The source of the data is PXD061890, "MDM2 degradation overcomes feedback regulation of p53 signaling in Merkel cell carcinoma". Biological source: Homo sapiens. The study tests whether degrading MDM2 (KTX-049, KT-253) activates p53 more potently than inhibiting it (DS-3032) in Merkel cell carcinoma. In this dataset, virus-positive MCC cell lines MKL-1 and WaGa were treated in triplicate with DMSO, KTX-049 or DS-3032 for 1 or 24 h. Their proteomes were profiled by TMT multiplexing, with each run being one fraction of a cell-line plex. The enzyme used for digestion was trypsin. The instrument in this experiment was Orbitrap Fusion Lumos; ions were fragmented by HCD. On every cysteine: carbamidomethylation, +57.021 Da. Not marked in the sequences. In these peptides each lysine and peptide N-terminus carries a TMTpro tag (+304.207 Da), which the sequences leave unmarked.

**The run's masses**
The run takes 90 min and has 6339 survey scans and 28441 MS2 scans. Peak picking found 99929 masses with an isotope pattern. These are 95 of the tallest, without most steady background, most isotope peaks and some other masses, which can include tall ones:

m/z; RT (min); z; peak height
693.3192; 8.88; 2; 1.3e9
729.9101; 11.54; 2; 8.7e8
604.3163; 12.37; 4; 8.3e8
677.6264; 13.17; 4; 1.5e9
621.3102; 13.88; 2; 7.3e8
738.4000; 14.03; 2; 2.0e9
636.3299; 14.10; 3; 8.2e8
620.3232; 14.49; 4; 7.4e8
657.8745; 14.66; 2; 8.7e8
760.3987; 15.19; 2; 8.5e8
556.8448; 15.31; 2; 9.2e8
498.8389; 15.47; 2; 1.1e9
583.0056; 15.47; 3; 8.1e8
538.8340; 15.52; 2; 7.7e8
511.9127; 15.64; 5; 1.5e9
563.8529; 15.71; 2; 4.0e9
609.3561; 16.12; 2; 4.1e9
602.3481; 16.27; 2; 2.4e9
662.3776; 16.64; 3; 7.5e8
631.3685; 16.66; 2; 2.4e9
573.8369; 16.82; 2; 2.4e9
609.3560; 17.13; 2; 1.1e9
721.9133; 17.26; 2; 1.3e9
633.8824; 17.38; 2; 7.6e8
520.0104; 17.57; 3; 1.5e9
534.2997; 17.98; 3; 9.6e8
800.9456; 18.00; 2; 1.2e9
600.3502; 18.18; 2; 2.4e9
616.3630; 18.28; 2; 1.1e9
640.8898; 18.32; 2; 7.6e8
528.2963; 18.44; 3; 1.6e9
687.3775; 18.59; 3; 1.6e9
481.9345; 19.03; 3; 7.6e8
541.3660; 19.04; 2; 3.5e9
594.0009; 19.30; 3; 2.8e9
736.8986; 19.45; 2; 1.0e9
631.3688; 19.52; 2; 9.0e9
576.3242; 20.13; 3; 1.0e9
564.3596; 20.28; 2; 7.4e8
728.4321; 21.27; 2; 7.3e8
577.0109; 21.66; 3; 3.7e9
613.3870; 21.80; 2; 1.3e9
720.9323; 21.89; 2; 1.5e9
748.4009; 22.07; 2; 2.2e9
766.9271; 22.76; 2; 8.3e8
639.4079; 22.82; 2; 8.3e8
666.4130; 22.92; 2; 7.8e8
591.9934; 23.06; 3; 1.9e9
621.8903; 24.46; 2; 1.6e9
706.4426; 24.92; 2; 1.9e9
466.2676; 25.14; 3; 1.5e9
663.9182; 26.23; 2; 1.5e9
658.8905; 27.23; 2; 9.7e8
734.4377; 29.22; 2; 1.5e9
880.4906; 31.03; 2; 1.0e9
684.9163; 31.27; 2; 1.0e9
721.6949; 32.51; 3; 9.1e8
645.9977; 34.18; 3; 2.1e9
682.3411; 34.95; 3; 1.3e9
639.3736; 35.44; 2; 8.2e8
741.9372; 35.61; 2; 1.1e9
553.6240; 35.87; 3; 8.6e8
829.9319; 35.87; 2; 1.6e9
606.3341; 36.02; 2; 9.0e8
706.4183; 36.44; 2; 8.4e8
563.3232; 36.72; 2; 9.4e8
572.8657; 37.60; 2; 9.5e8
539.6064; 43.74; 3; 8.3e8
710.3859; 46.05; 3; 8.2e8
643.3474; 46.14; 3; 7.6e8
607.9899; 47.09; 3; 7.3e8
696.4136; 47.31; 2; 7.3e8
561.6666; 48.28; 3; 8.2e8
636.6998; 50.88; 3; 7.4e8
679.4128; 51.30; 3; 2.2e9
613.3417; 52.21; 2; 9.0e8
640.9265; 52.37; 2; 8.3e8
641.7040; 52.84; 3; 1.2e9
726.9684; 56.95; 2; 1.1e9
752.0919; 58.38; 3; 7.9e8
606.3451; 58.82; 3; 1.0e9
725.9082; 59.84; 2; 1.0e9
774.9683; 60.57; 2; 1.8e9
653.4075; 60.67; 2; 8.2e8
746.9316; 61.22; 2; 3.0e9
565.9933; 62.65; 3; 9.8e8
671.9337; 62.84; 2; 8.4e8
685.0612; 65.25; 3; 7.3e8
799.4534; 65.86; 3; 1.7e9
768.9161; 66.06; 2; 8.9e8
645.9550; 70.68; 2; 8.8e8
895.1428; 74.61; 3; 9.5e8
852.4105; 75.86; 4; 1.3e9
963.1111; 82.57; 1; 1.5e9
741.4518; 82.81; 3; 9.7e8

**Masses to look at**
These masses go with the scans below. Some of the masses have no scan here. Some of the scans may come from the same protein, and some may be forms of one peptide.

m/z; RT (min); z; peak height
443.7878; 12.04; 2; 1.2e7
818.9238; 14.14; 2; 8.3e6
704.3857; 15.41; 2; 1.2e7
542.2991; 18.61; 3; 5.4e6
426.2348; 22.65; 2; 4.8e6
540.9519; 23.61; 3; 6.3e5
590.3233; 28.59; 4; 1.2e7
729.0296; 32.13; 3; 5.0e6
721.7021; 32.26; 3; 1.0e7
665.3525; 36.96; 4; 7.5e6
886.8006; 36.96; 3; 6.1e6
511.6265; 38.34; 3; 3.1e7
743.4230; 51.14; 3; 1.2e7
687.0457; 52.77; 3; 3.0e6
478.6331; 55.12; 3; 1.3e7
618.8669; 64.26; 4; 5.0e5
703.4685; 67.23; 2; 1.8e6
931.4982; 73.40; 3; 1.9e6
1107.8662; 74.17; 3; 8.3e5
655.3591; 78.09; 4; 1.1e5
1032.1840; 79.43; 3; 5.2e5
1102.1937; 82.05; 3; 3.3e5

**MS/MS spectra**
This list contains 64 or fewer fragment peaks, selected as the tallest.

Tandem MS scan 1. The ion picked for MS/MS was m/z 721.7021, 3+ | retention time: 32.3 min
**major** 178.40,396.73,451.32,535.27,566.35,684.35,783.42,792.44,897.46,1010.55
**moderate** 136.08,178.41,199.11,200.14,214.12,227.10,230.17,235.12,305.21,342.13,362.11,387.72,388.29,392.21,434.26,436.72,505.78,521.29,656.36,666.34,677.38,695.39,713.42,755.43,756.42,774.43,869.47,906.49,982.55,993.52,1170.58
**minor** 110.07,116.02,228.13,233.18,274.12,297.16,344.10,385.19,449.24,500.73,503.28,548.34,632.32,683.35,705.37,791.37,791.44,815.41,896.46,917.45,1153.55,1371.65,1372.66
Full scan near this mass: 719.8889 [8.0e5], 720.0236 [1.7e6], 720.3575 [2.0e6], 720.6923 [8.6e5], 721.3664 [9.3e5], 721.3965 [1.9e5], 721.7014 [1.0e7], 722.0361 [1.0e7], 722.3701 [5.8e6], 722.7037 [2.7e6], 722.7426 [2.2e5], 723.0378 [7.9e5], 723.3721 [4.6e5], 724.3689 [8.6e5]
Proposed peptide: ESYVNLCSNPEDK (99%)
Marked peaks: 136.08: imm. Y; 199.11: internal PE-28; 200.14: internal NL-28; 214.12: internal VN; 227.10: internal PE; 228.13: internal NL; 274.12: internal LC; 305.21: intact tag; 342.13: internal PED; 344.10: internal CSN-18; 362.11: internal CSN; 387.72: y4-18^2+; 396.73: y4^2+; 434.26: b1; 451.32: y1; 503.28: b2-18; 521.29: b2; 548.34: y2-18; 566.35: y2; 656.36: a3; 666.34: b3-18; 677.38: y3-18; 684.35: b3; 695.39: y3; 755.43: a4; 774.43: y4-18; 783.42: b4; 792.44: y4; 869.47: a5; 897.46: b5; 906.49: y5; 982.55: a6; 993.52: y6; 1010.55: b6; 1153.55: y7; 1170.58: b7; 1371.65: b9; 1372.66: b9 isotope

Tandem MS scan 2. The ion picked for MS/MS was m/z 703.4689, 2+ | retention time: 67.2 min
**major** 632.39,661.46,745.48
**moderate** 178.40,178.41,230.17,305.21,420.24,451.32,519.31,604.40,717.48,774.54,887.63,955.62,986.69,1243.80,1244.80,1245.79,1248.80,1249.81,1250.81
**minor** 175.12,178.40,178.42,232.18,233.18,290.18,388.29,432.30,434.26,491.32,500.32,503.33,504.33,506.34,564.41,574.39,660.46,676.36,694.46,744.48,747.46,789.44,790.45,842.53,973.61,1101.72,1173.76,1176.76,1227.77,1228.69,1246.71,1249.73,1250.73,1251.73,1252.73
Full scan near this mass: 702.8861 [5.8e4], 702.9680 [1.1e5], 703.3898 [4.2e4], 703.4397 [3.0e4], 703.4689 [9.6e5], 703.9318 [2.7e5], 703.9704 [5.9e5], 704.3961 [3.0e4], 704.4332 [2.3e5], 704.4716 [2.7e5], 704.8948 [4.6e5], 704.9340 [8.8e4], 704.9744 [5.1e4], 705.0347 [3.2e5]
Proposed peptide: DVLLPLK (99%)
Marked peaks: 305.21: intact tag; 420.24: b1; 451.32: y1; 491.32: a2; 519.31: b2; 564.41: y2; 604.40: a3; 632.39: b3; 661.46: y3; 694.46: parent-18^2+; 717.48: a4; 745.48: b4; 774.54: y4; 842.53: b5; 887.63: y5; 955.62: b6; 986.69: y6

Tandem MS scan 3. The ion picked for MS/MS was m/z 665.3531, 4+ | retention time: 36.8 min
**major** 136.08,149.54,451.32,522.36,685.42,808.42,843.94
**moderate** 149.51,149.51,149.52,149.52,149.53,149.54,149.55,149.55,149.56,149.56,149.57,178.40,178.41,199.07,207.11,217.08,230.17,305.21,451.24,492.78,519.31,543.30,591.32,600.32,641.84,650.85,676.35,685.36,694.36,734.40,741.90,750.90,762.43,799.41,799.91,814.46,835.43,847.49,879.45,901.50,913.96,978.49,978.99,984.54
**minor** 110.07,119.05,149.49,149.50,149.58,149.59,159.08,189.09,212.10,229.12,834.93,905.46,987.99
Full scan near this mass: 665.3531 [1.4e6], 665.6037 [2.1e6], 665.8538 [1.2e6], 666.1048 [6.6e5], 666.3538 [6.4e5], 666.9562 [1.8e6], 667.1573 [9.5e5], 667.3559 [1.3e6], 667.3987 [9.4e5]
Proposed peptide: VDQSLHTNTSLDAASEYAK (99%)
Marked peaks: 110.07: imm. H; 136.08: imm. Y; 159.08: internal AS; 189.09: internal TS; 199.07: internal SE-18; 217.08: internal SE; 229.12: internal LD; 305.21: intact tag; 451.32: y1; 492.78: b6^2+; 519.31: b2; 522.36: y2; 543.30: b7^2+; 591.32: b8-18^2+; 600.32: b8^2+; 641.84: b9-18^2+; 650.85: b9^2+; 685.36: b10-18^2+; 685.42: y3; 694.36: b10^2+; 734.40: b4; 741.90: b11-18^2+; 750.90: b11^2+; 799.41: b12-18^2+; 799.91: b12-17^2+; 808.42: b12^2+; 814.46: y4; 834.93: b13-18^2+; 835.43: b13-18^2+ isotope; 843.94: b13^2+; 847.49: b5; 879.45: b14^2+; 901.50: y5; 913.96: b15-18^2+; 978.49: b16-18^2+; 978.99: b16-17^2+; 984.54: b6

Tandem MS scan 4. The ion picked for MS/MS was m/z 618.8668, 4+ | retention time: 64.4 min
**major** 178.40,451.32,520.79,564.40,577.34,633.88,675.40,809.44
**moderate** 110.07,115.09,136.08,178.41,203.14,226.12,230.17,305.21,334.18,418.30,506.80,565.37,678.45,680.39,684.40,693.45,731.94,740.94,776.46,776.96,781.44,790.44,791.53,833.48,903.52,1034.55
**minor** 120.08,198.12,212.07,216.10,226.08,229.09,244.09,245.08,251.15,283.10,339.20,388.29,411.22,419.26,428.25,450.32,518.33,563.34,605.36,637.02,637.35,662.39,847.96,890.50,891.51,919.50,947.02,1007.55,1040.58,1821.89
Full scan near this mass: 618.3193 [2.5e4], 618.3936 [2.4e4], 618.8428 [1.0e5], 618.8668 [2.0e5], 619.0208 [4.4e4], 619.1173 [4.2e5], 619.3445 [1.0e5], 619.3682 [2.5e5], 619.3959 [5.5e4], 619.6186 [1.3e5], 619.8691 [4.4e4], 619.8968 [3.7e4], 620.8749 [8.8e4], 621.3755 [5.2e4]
Proposed peptide: NVSGQIHLITLANNELK (99%)
Marked peaks: 110.07: imm. H; 216.10: internal NE-28; 226.08: internal NE-18; 229.09: internal NN; 244.09: internal NE; 251.15: internal IH; 305.21: intact tag; 419.26: b1; 451.32: y1; 518.33: b2; 520.79: b7^2+; 564.40: y2; 577.34: b8^2+; 605.36: b3; 633.88: b9^2+; 675.40: b10-18^2+; 684.40: b10^2+; 693.45: y3; 731.94: b11-18^2+; 740.94: b11^2+; 776.46: b12^2+; 776.96: b12^2+ isotope; 790.44: b5; 833.48: b13^2+; 890.50: b14^2+; 903.52: b6; 1040.58: b7

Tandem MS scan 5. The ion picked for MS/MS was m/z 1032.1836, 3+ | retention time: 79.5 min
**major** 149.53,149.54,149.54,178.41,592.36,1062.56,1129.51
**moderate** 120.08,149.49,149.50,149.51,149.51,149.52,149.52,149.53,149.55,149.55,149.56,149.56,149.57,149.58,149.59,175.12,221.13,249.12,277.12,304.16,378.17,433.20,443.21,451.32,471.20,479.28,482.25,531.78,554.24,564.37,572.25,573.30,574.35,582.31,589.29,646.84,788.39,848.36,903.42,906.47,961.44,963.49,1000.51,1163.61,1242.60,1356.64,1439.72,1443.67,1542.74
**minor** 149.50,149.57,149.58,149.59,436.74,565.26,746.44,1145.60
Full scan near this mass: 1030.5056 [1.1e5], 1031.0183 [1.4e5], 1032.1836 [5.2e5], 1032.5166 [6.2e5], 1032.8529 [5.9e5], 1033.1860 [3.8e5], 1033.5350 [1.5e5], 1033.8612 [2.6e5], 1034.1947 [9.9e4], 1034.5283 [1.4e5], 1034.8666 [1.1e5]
Proposed peptide: SSIPGCGVTFEIVSNIPEDAQGVEER (99%)
Marked peaks: 120.08: imm. F; 175.12: y1; 221.13: internal TF-28; 249.12: internal TF; 277.12: internal FE; 304.16: y2; 378.17: internal TFE; 433.20: y3; 443.21: y8-18^2+; 471.20: internal PGCGV; 479.28: b2; 564.37: a3; 565.26: y10^2+; 572.25: internal PGCGVT; 574.35: b3-18; 589.29: y5; 592.36: b3; 746.44: b5; 788.39: y7; 903.42: y8; 906.47: b6; 963.49: b7; 1062.56: b8; 1129.51: y10; 1145.60: b9-18; 1163.61: b9; 1242.60: y11; 1356.64: y12; 1439.72: b11; 1443.67: y13; 1542.74: y14

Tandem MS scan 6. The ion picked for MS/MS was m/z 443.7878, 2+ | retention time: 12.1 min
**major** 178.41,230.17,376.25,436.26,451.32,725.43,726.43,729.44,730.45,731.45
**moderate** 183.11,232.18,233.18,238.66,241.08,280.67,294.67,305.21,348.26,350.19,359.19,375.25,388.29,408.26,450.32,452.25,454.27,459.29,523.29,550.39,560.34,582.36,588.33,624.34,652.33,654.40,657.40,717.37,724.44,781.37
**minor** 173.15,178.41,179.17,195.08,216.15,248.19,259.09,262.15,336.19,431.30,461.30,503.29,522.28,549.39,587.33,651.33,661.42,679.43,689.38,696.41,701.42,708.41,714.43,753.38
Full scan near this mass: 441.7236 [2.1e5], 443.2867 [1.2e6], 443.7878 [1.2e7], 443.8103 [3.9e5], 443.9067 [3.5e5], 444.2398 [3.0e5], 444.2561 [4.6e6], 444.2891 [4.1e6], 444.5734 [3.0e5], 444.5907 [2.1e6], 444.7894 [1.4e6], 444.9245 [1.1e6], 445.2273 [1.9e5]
Proposed peptide: unidentified

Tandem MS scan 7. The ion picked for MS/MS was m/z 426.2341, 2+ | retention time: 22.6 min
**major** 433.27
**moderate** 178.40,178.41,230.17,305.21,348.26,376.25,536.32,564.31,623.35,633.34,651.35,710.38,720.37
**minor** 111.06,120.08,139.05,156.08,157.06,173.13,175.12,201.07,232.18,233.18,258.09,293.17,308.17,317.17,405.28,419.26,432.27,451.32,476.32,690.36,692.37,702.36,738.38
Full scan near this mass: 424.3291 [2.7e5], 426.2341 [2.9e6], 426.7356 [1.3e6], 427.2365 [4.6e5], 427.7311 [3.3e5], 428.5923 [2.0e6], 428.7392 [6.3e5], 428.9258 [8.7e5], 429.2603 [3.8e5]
Proposed peptide: not identified

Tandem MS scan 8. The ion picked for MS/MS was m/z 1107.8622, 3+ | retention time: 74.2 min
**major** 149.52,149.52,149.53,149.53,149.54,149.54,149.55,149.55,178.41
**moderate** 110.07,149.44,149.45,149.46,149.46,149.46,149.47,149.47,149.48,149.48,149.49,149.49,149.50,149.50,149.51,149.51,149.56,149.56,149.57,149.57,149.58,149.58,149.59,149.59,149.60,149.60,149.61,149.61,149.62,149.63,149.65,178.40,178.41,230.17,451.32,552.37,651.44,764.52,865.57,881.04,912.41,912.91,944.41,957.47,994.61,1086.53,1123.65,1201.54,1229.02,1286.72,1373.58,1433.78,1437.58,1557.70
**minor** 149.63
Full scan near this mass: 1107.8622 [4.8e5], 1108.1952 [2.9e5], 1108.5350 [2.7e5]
Proposed peptide: GSM(+15.99)FYDEDGDLAHEFYEETIVTK at M+1 (90%)
Marked peaks: 110.07: imm. H; 451.32: y1; 552.37: y2; 651.44: y3; 764.52: y4; 865.57: y5; 944.41: b14^2+; 957.47: b6-64; 994.61: y6; 1123.65: y7; 1201.54: b8-64; 1286.72: y8; 1373.58: b10-64; 1433.78: y9; 1437.58: b10; 1557.70: b12-64

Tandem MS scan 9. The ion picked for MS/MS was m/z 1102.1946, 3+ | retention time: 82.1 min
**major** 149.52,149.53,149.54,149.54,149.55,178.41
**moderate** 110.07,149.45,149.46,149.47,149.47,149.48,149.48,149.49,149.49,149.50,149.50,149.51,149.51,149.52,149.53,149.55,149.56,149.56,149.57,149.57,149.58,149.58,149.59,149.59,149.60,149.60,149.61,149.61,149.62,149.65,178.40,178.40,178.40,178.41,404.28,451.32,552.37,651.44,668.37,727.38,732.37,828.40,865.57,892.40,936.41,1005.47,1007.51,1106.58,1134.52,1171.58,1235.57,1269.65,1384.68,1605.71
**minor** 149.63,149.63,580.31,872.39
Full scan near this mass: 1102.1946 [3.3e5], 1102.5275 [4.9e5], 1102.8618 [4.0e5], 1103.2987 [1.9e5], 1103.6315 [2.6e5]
Proposed peptide: GSMFYDEDGDLAHEFYEETIVTK (90%)
Marked peaks: 110.07: imm. H; 451.32: y1; 552.37: y2; 580.31: b3; 651.44: y3; 727.38: b4; 865.57: y5; 936.41: b14^2+; 1005.47: b6; 1134.52: b7; 1605.71: b12

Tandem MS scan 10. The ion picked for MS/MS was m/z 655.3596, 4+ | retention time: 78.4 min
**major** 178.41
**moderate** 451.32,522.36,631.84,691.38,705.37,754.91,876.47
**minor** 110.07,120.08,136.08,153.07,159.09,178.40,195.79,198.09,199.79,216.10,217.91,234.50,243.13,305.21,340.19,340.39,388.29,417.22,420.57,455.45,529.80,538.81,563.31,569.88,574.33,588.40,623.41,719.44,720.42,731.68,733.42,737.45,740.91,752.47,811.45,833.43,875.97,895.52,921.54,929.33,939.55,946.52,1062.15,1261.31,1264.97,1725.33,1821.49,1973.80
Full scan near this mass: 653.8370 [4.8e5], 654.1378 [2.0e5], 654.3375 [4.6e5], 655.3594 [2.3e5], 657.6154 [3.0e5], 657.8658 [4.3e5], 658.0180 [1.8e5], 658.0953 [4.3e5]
Proposed peptide: LLGYSTHADFVLEMNTAK (99%)
Marked peaks: 110.07: imm. H; 120.08: imm. F; 136.08: imm. Y; 198.09: internal NT-18; 216.10: internal NT; 243.13: internal LE; 305.21: intact tag; 451.32: y1; 522.36: y2; 529.80: b7-18^2+; 538.81: b7^2+; 574.33: b8^2+; 588.40: b3; 623.41: y3; 631.84: b9^2+; 705.37: b10^2+; 719.44: y4-18; 720.42: y4-17; 737.45: y4; 754.91: b11^2+; 811.45: b12^2+; 875.97: b13^2+; 876.47: b13^2+ isotope; 921.54: b6-18; 939.55: b6

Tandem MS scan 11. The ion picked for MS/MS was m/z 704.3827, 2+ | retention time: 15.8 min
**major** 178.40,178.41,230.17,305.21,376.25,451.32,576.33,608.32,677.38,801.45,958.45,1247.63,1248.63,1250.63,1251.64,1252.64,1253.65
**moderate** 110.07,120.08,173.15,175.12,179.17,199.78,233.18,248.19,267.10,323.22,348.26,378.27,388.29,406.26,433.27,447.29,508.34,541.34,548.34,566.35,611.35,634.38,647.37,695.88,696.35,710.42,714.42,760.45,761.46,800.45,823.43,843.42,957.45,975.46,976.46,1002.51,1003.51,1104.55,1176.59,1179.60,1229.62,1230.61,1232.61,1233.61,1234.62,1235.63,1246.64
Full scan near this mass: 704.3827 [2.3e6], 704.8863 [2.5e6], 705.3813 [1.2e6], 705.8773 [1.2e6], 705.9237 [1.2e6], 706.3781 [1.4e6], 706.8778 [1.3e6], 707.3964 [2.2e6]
Proposed peptide: TSDSFDK (95%)
Marked peaks: 120.08: imm. F; 305.21: intact tag; 378.27: a1; 406.26: b1; 451.32: y1; 548.34: y2-18; 566.35: y2; 608.32: b3; 800.45: y4; 957.45: b6; 1002.51: y6

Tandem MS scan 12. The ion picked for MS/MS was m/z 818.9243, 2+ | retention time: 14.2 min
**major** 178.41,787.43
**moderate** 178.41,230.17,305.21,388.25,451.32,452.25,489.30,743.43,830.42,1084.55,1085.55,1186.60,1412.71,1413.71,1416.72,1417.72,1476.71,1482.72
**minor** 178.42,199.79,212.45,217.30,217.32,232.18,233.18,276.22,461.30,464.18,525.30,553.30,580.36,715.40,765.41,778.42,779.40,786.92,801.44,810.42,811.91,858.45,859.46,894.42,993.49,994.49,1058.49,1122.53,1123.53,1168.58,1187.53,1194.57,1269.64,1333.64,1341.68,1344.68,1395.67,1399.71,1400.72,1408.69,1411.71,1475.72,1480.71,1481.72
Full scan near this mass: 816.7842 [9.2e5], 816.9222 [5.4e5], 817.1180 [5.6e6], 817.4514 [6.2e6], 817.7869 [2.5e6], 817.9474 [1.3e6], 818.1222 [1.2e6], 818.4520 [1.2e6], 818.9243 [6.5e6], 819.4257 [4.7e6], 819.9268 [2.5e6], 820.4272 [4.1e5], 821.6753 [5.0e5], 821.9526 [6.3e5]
Proposed peptide: M(+15.99)TPEDYEK (90%)
Marked peaks: 305.21: intact tag; 451.32: y1; 452.25: b1; 489.30: b2-64; 525.30: a2; 553.30: b2; 580.36: y2; 715.40: b4-64; 743.43: y3; 779.40: b4; 786.92: parent-64^2+; 830.42: b5-64; 858.45: y4; 859.46: y4 isotope; 894.42: b5; 993.49: b6-64; 994.49: b6-64 isotope; 1084.55: y6; 1122.53: b7-64; 1168.58: y7-17

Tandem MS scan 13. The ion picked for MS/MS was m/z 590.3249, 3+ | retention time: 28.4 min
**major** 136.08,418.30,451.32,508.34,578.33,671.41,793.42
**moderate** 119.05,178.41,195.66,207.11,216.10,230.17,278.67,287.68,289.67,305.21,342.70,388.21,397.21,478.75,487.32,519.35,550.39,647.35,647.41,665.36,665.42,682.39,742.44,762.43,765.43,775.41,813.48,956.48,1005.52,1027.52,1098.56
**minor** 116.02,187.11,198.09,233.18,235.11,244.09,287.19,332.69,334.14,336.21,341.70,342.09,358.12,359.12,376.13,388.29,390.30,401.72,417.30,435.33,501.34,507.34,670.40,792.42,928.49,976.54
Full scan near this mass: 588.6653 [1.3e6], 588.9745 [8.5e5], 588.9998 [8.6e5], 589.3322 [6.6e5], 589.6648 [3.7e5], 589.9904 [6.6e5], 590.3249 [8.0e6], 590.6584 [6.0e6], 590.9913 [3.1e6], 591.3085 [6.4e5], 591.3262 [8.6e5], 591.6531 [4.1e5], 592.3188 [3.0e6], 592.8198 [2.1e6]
Proposed peptide: ICSQYAAYGK (99%)
Marked peaks: 136.08: imm. Y; 198.09: internal SQ-18; 207.11: internal YA-28; 216.10: internal SQ; 235.11: internal YA; 305.21: intact tag; 336.21: y3^2+; 358.12: internal CSQ-18; 376.13: internal CSQ; 390.30: a1; 418.30: b1; 451.32: y1; 508.34: y2; 578.33: b2; 647.35: b3-18; 665.36: b3; 671.41: y3; 742.44: y4; 765.43: a4; 775.41: b4-18; 793.42: b4; 813.48: y5; 928.49: a5; 956.48: b5; 976.54: y6; 1027.52: b6; 1098.56: b7

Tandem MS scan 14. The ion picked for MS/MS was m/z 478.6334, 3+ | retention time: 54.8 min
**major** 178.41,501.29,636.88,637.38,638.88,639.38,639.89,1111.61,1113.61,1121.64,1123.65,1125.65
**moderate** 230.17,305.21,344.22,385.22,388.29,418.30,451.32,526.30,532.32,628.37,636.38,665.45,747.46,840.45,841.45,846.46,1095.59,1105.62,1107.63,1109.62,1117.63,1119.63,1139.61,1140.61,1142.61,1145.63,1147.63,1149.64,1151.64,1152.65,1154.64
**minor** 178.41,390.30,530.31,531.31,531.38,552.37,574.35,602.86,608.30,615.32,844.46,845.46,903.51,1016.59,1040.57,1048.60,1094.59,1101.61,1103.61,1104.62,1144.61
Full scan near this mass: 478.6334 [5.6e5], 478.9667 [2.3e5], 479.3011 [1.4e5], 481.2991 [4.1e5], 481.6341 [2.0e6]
Proposed peptide: ILESTLK plus a sodium ion in place of a proton (+21.982 Da), site not determined (35%); or none of these (65%)
Marked peaks: 305.21: intact tag; 390.30: a1; 418.30: b1; 451.32: y1; 531.38: b2; 665.45: y3; 903.51: y5; 1016.59: y6

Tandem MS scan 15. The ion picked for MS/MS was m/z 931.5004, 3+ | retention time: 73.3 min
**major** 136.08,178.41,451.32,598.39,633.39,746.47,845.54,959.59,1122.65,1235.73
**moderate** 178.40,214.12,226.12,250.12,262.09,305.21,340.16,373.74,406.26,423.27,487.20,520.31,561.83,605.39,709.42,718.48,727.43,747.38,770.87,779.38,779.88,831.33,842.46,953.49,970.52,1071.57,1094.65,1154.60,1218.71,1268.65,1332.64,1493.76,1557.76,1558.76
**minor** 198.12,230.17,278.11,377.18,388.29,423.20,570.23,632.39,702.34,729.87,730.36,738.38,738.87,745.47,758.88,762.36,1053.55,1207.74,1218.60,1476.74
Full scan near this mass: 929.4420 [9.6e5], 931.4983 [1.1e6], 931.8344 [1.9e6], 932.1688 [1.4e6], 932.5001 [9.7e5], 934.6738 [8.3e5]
Proposed peptide: TNLIVNYLPQNM(+15.99)TQDEFK (99%)
Marked peaks: 136.08: imm. Y; 198.12: internal PQ-28; 214.12: internal VN; 226.12: internal PQ; 250.12: internal NY-28; 262.09: internal NM(+15.99); 278.11: internal NY; 305.21: intact tag; 340.16: internal PQN; 377.18: internal VNY; 406.26: b1; 451.32: y1; 487.20: internal PQNM(+15.99); 520.31: b2; 598.39: y2; 605.39: a3; 633.39: b3; 709.42: y3-18; 718.48: a4; 727.43: y3; 746.47: b4; 747.38: y10-64^2+; 770.87: y10-17^2+; 779.38: y10^2+; 779.88: y10^2+ isotope; 842.46: y4; 845.54: b5; 953.49: y5-17; 959.59: b6; 970.52: y5; 1053.55: y6-18; 1071.57: y6; 1094.65: a7; 1122.65: b7; 1154.60: y7-64; 1207.74: a8; 1218.60: y7; 1218.71: b8-17; 1235.73: b8; 1268.65: y8-64; 1332.64: y8; 1493.76: y10-64; 1557.76: y10; 1558.76: y10 isotope

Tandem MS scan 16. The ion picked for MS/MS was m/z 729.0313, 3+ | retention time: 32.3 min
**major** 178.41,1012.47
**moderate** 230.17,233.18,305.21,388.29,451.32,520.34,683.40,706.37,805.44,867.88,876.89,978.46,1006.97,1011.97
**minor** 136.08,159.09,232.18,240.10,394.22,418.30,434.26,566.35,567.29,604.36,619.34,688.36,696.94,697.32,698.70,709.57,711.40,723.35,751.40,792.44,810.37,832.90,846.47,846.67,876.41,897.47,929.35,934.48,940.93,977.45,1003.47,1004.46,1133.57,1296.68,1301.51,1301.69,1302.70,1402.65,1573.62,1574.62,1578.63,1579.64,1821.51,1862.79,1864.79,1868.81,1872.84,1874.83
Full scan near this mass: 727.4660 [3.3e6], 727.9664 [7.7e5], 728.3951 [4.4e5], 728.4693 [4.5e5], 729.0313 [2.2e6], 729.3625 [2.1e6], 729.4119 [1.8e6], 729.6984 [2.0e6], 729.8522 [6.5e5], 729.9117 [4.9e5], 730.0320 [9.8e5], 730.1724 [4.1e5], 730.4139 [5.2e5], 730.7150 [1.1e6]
Proposed peptide: ESYVNLCSNPEDK plus a sodium ion in place of a proton (+21.982 Da), site not determined (40%); or none of these (60%)
Marked peaks: 136.08: imm. Y; 305.21: intact tag; 434.26: b1; 451.32: y1; 566.35: y2; 723.35: parent-17^3+; 832.90: y11^2+; 876.41: y12^2+; 897.47: b5; 1402.65: y9

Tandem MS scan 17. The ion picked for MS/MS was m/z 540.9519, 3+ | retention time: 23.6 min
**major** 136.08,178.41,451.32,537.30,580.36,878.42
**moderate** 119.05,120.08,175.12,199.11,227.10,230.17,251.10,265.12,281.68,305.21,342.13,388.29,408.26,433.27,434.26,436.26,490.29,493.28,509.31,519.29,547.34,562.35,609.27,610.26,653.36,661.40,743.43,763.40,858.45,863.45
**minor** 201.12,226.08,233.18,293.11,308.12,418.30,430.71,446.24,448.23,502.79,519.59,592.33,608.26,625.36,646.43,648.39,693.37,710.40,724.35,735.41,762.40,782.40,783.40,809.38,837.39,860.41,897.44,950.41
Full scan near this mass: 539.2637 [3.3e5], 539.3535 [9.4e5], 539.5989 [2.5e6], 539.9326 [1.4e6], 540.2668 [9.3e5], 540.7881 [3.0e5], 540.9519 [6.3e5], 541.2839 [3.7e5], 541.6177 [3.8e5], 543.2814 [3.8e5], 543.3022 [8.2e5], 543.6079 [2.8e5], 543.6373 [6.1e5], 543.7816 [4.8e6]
Compared with scan 12, this peptide measures about 16.00 Da lighter. Recurring here: scan 12's y1, y2, y3 and y4. Moved by the same mass: that scan's b1 to 436.26, b2 to 537.30, b4 to 763.40, b5 to 878.42.
Proposed peptide: MTPEDYEK (99%)
Marked peaks: 136.08: imm. Y; 199.11: internal TP; 227.10: internal PE; 265.12: internal YE-28; 281.68: y2-18^2+; 293.11: internal YE; 305.21: intact tag; 342.13: internal PED; 408.26: a1; 436.26: b1; 451.32: y1; 509.31: a2; 519.29: b2-18; 537.30: b2; 562.35: y2-18; 580.36: y2; 735.41: a4; 743.43: y3; 763.40: b4; 858.45: y4; 860.41: b5-18; 878.42: b5

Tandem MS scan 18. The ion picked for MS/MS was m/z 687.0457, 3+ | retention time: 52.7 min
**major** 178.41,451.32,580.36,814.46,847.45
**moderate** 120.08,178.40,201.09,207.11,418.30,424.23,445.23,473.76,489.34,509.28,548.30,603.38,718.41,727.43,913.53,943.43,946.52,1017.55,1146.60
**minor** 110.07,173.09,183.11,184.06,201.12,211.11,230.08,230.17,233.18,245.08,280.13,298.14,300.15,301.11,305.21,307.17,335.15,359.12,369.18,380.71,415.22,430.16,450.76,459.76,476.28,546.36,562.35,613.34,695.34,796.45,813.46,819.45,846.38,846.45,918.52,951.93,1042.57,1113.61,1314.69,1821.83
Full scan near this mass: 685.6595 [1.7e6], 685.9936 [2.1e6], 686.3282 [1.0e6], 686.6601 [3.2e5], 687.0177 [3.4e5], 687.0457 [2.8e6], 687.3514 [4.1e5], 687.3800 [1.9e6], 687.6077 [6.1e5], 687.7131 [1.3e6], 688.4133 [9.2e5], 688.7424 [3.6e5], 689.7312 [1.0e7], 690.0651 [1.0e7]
Proposed peptide: IAGGDEVAEVSFEK (99%)
Marked peaks: 120.08: imm. F; 173.09: internal AE-28; 201.09: internal AE; 230.08: internal GGD; 245.08: internal DE; 300.15: internal EVA; 301.11: internal AGGD; 305.21: intact tag; 359.12: internal GGDE; 418.30: b1; 451.32: y1; 489.34: b2; 546.36: b3; 548.30: y7-18^2+; 562.35: y2-18; 580.36: y2; 603.38: b4; 718.41: b5; 727.43: y3; 796.45: y4-18; 814.46: y4; 819.45: a6; 847.45: b6; 913.53: y5; 918.52: a7; 946.52: b7; 1017.55: b8; 1042.57: y6; 1113.61: y7; 1146.60: b9; 1314.69: b11-18

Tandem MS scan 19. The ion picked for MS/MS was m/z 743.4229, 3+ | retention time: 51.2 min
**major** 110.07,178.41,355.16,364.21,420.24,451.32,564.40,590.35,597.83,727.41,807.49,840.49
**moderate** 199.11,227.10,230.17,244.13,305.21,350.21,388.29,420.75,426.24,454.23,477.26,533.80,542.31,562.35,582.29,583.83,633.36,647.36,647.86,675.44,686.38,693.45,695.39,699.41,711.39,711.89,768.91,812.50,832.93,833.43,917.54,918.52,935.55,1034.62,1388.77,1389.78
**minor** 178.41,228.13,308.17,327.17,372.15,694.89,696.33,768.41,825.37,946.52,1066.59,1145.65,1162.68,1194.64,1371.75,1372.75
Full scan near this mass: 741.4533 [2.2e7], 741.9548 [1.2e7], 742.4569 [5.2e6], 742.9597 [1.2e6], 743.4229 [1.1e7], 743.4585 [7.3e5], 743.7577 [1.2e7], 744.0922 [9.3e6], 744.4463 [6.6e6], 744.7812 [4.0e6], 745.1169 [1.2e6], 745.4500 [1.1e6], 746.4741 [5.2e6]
Proposed peptide: N(+0.98)GLHLPEQVQNEIK (99%)
Marked peaks: 110.07: imm. H; 199.11: internal PE-28; 227.10: internal PE; 228.13: internal QV; 305.21: intact tag; 308.17: internal GLH; 355.16: internal PEQ; 364.21: b4^2+; 372.15: internal QNE; 420.24: b1; 420.75: b5^2+; 451.32: y1; 454.23: internal PEQV; 477.26: b2; 533.80: b7^2+; 562.35: a3; 564.40: y2; 582.29: internal PEQVQ; 590.35: b3; 597.83: b8^2+; 647.36: b9^2+; 647.86: b9^2+ isotope; 675.44: y3-18; 686.38: y9-17^2+; 693.45: y3; 694.89: y9^2+; 695.39: y9^2+ isotope; 696.33: internal PEQVQN; 699.41: a4; 711.39: b10^2+; 711.89: b10^2+ isotope; 727.41: b4; 768.41: b11^2+; 768.91: b11^2+ isotope; 807.49: y4; 812.50: a5; 832.93: b12^2+; 833.43: b12^2+ isotope; 840.49: b5; 917.54: y5-18; 918.52: y5-17; 935.55: y5; 1034.62: y6; 1066.59: b7; 1145.65: y7-17; 1162.68: y7; 1194.64: b8; 1371.75: y9-17; 1372.75: y9-17 isotope; 1388.77: y9; 1389.78: y9 isotope

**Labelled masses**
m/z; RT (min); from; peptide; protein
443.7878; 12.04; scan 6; unknown; -
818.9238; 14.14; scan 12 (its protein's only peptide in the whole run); M(+15.99)TPEDYEK; NMRAL1 (rests on one peptide)
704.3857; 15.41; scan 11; TSDSFDK; PCMTD2
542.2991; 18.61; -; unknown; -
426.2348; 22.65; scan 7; unknown; -
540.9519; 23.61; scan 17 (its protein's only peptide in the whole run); MTPEDYEK; NMRAL1 (rests on one peptide)
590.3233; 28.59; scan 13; ICSQYAAYGK; GC of Bos taurus, a contaminant
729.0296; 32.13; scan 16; ESYVNLCSNPEDK and a sodium ion in place of a proton (+21.982 Da), position not fixed by the fragments (only a guess); CUL5, if the peptide is right
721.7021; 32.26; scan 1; ESYVNLCSNPEDK; CUL5
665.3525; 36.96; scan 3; VDQSLHTNTSLDAASEYAK; NLN
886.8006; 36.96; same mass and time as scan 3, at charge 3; VDQSLHTNTSLDAASEYAK; NLN
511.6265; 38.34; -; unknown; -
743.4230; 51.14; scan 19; N(+0.98)GLHLPEQVQNEIK; NLN
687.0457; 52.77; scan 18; IAGGDEVAEVSFEK; KIF13B
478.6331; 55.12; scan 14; ILESTLK + a sodium ion in place of a proton (+21.982 Da) (site open) (only a guess); GC of Bos taurus, a contaminant, if the peptide is right
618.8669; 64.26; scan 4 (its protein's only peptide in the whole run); NVSGQIHLITLANNELK; LRRC20 (rests on one peptide)
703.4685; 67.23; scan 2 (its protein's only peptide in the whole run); DVLLPLK; UBE2J1 (rests on one peptide)
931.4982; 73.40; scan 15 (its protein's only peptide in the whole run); TNLIVNYLPQNM(+15.99)TQDEFK; ELAVL3 (rests on one peptide)
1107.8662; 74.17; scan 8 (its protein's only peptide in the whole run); GSM(+15.99)FYDEDGDLAHEFYEETIVTK at M+1; TUSC2 (rests on one peptide)
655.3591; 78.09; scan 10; LLGYSTHADFVLEMNTAK; NLN
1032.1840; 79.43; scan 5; SSIPGCGVTFEIVSNIPEDAQGVEER; KIF13B
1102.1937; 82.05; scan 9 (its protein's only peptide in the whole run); GSMFYDEDGDLAHEFYEETIVTK; TUSC2 (rests on one peptide)

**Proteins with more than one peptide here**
- Scans 3, 10 and 19: 3 peptides of Neurolysin, mitochondrial (NLN, Q9BYT8). These scans cover residues 176-189, 293-310 and 584-602 of its 704 residues.
- Scans 5 and 18: 2 peptides of Kinesin-like protein KIF13B (KIF13B, Q9NQT8). These scans cover residues 848-861 and 1293-1318 of its 1826 residues.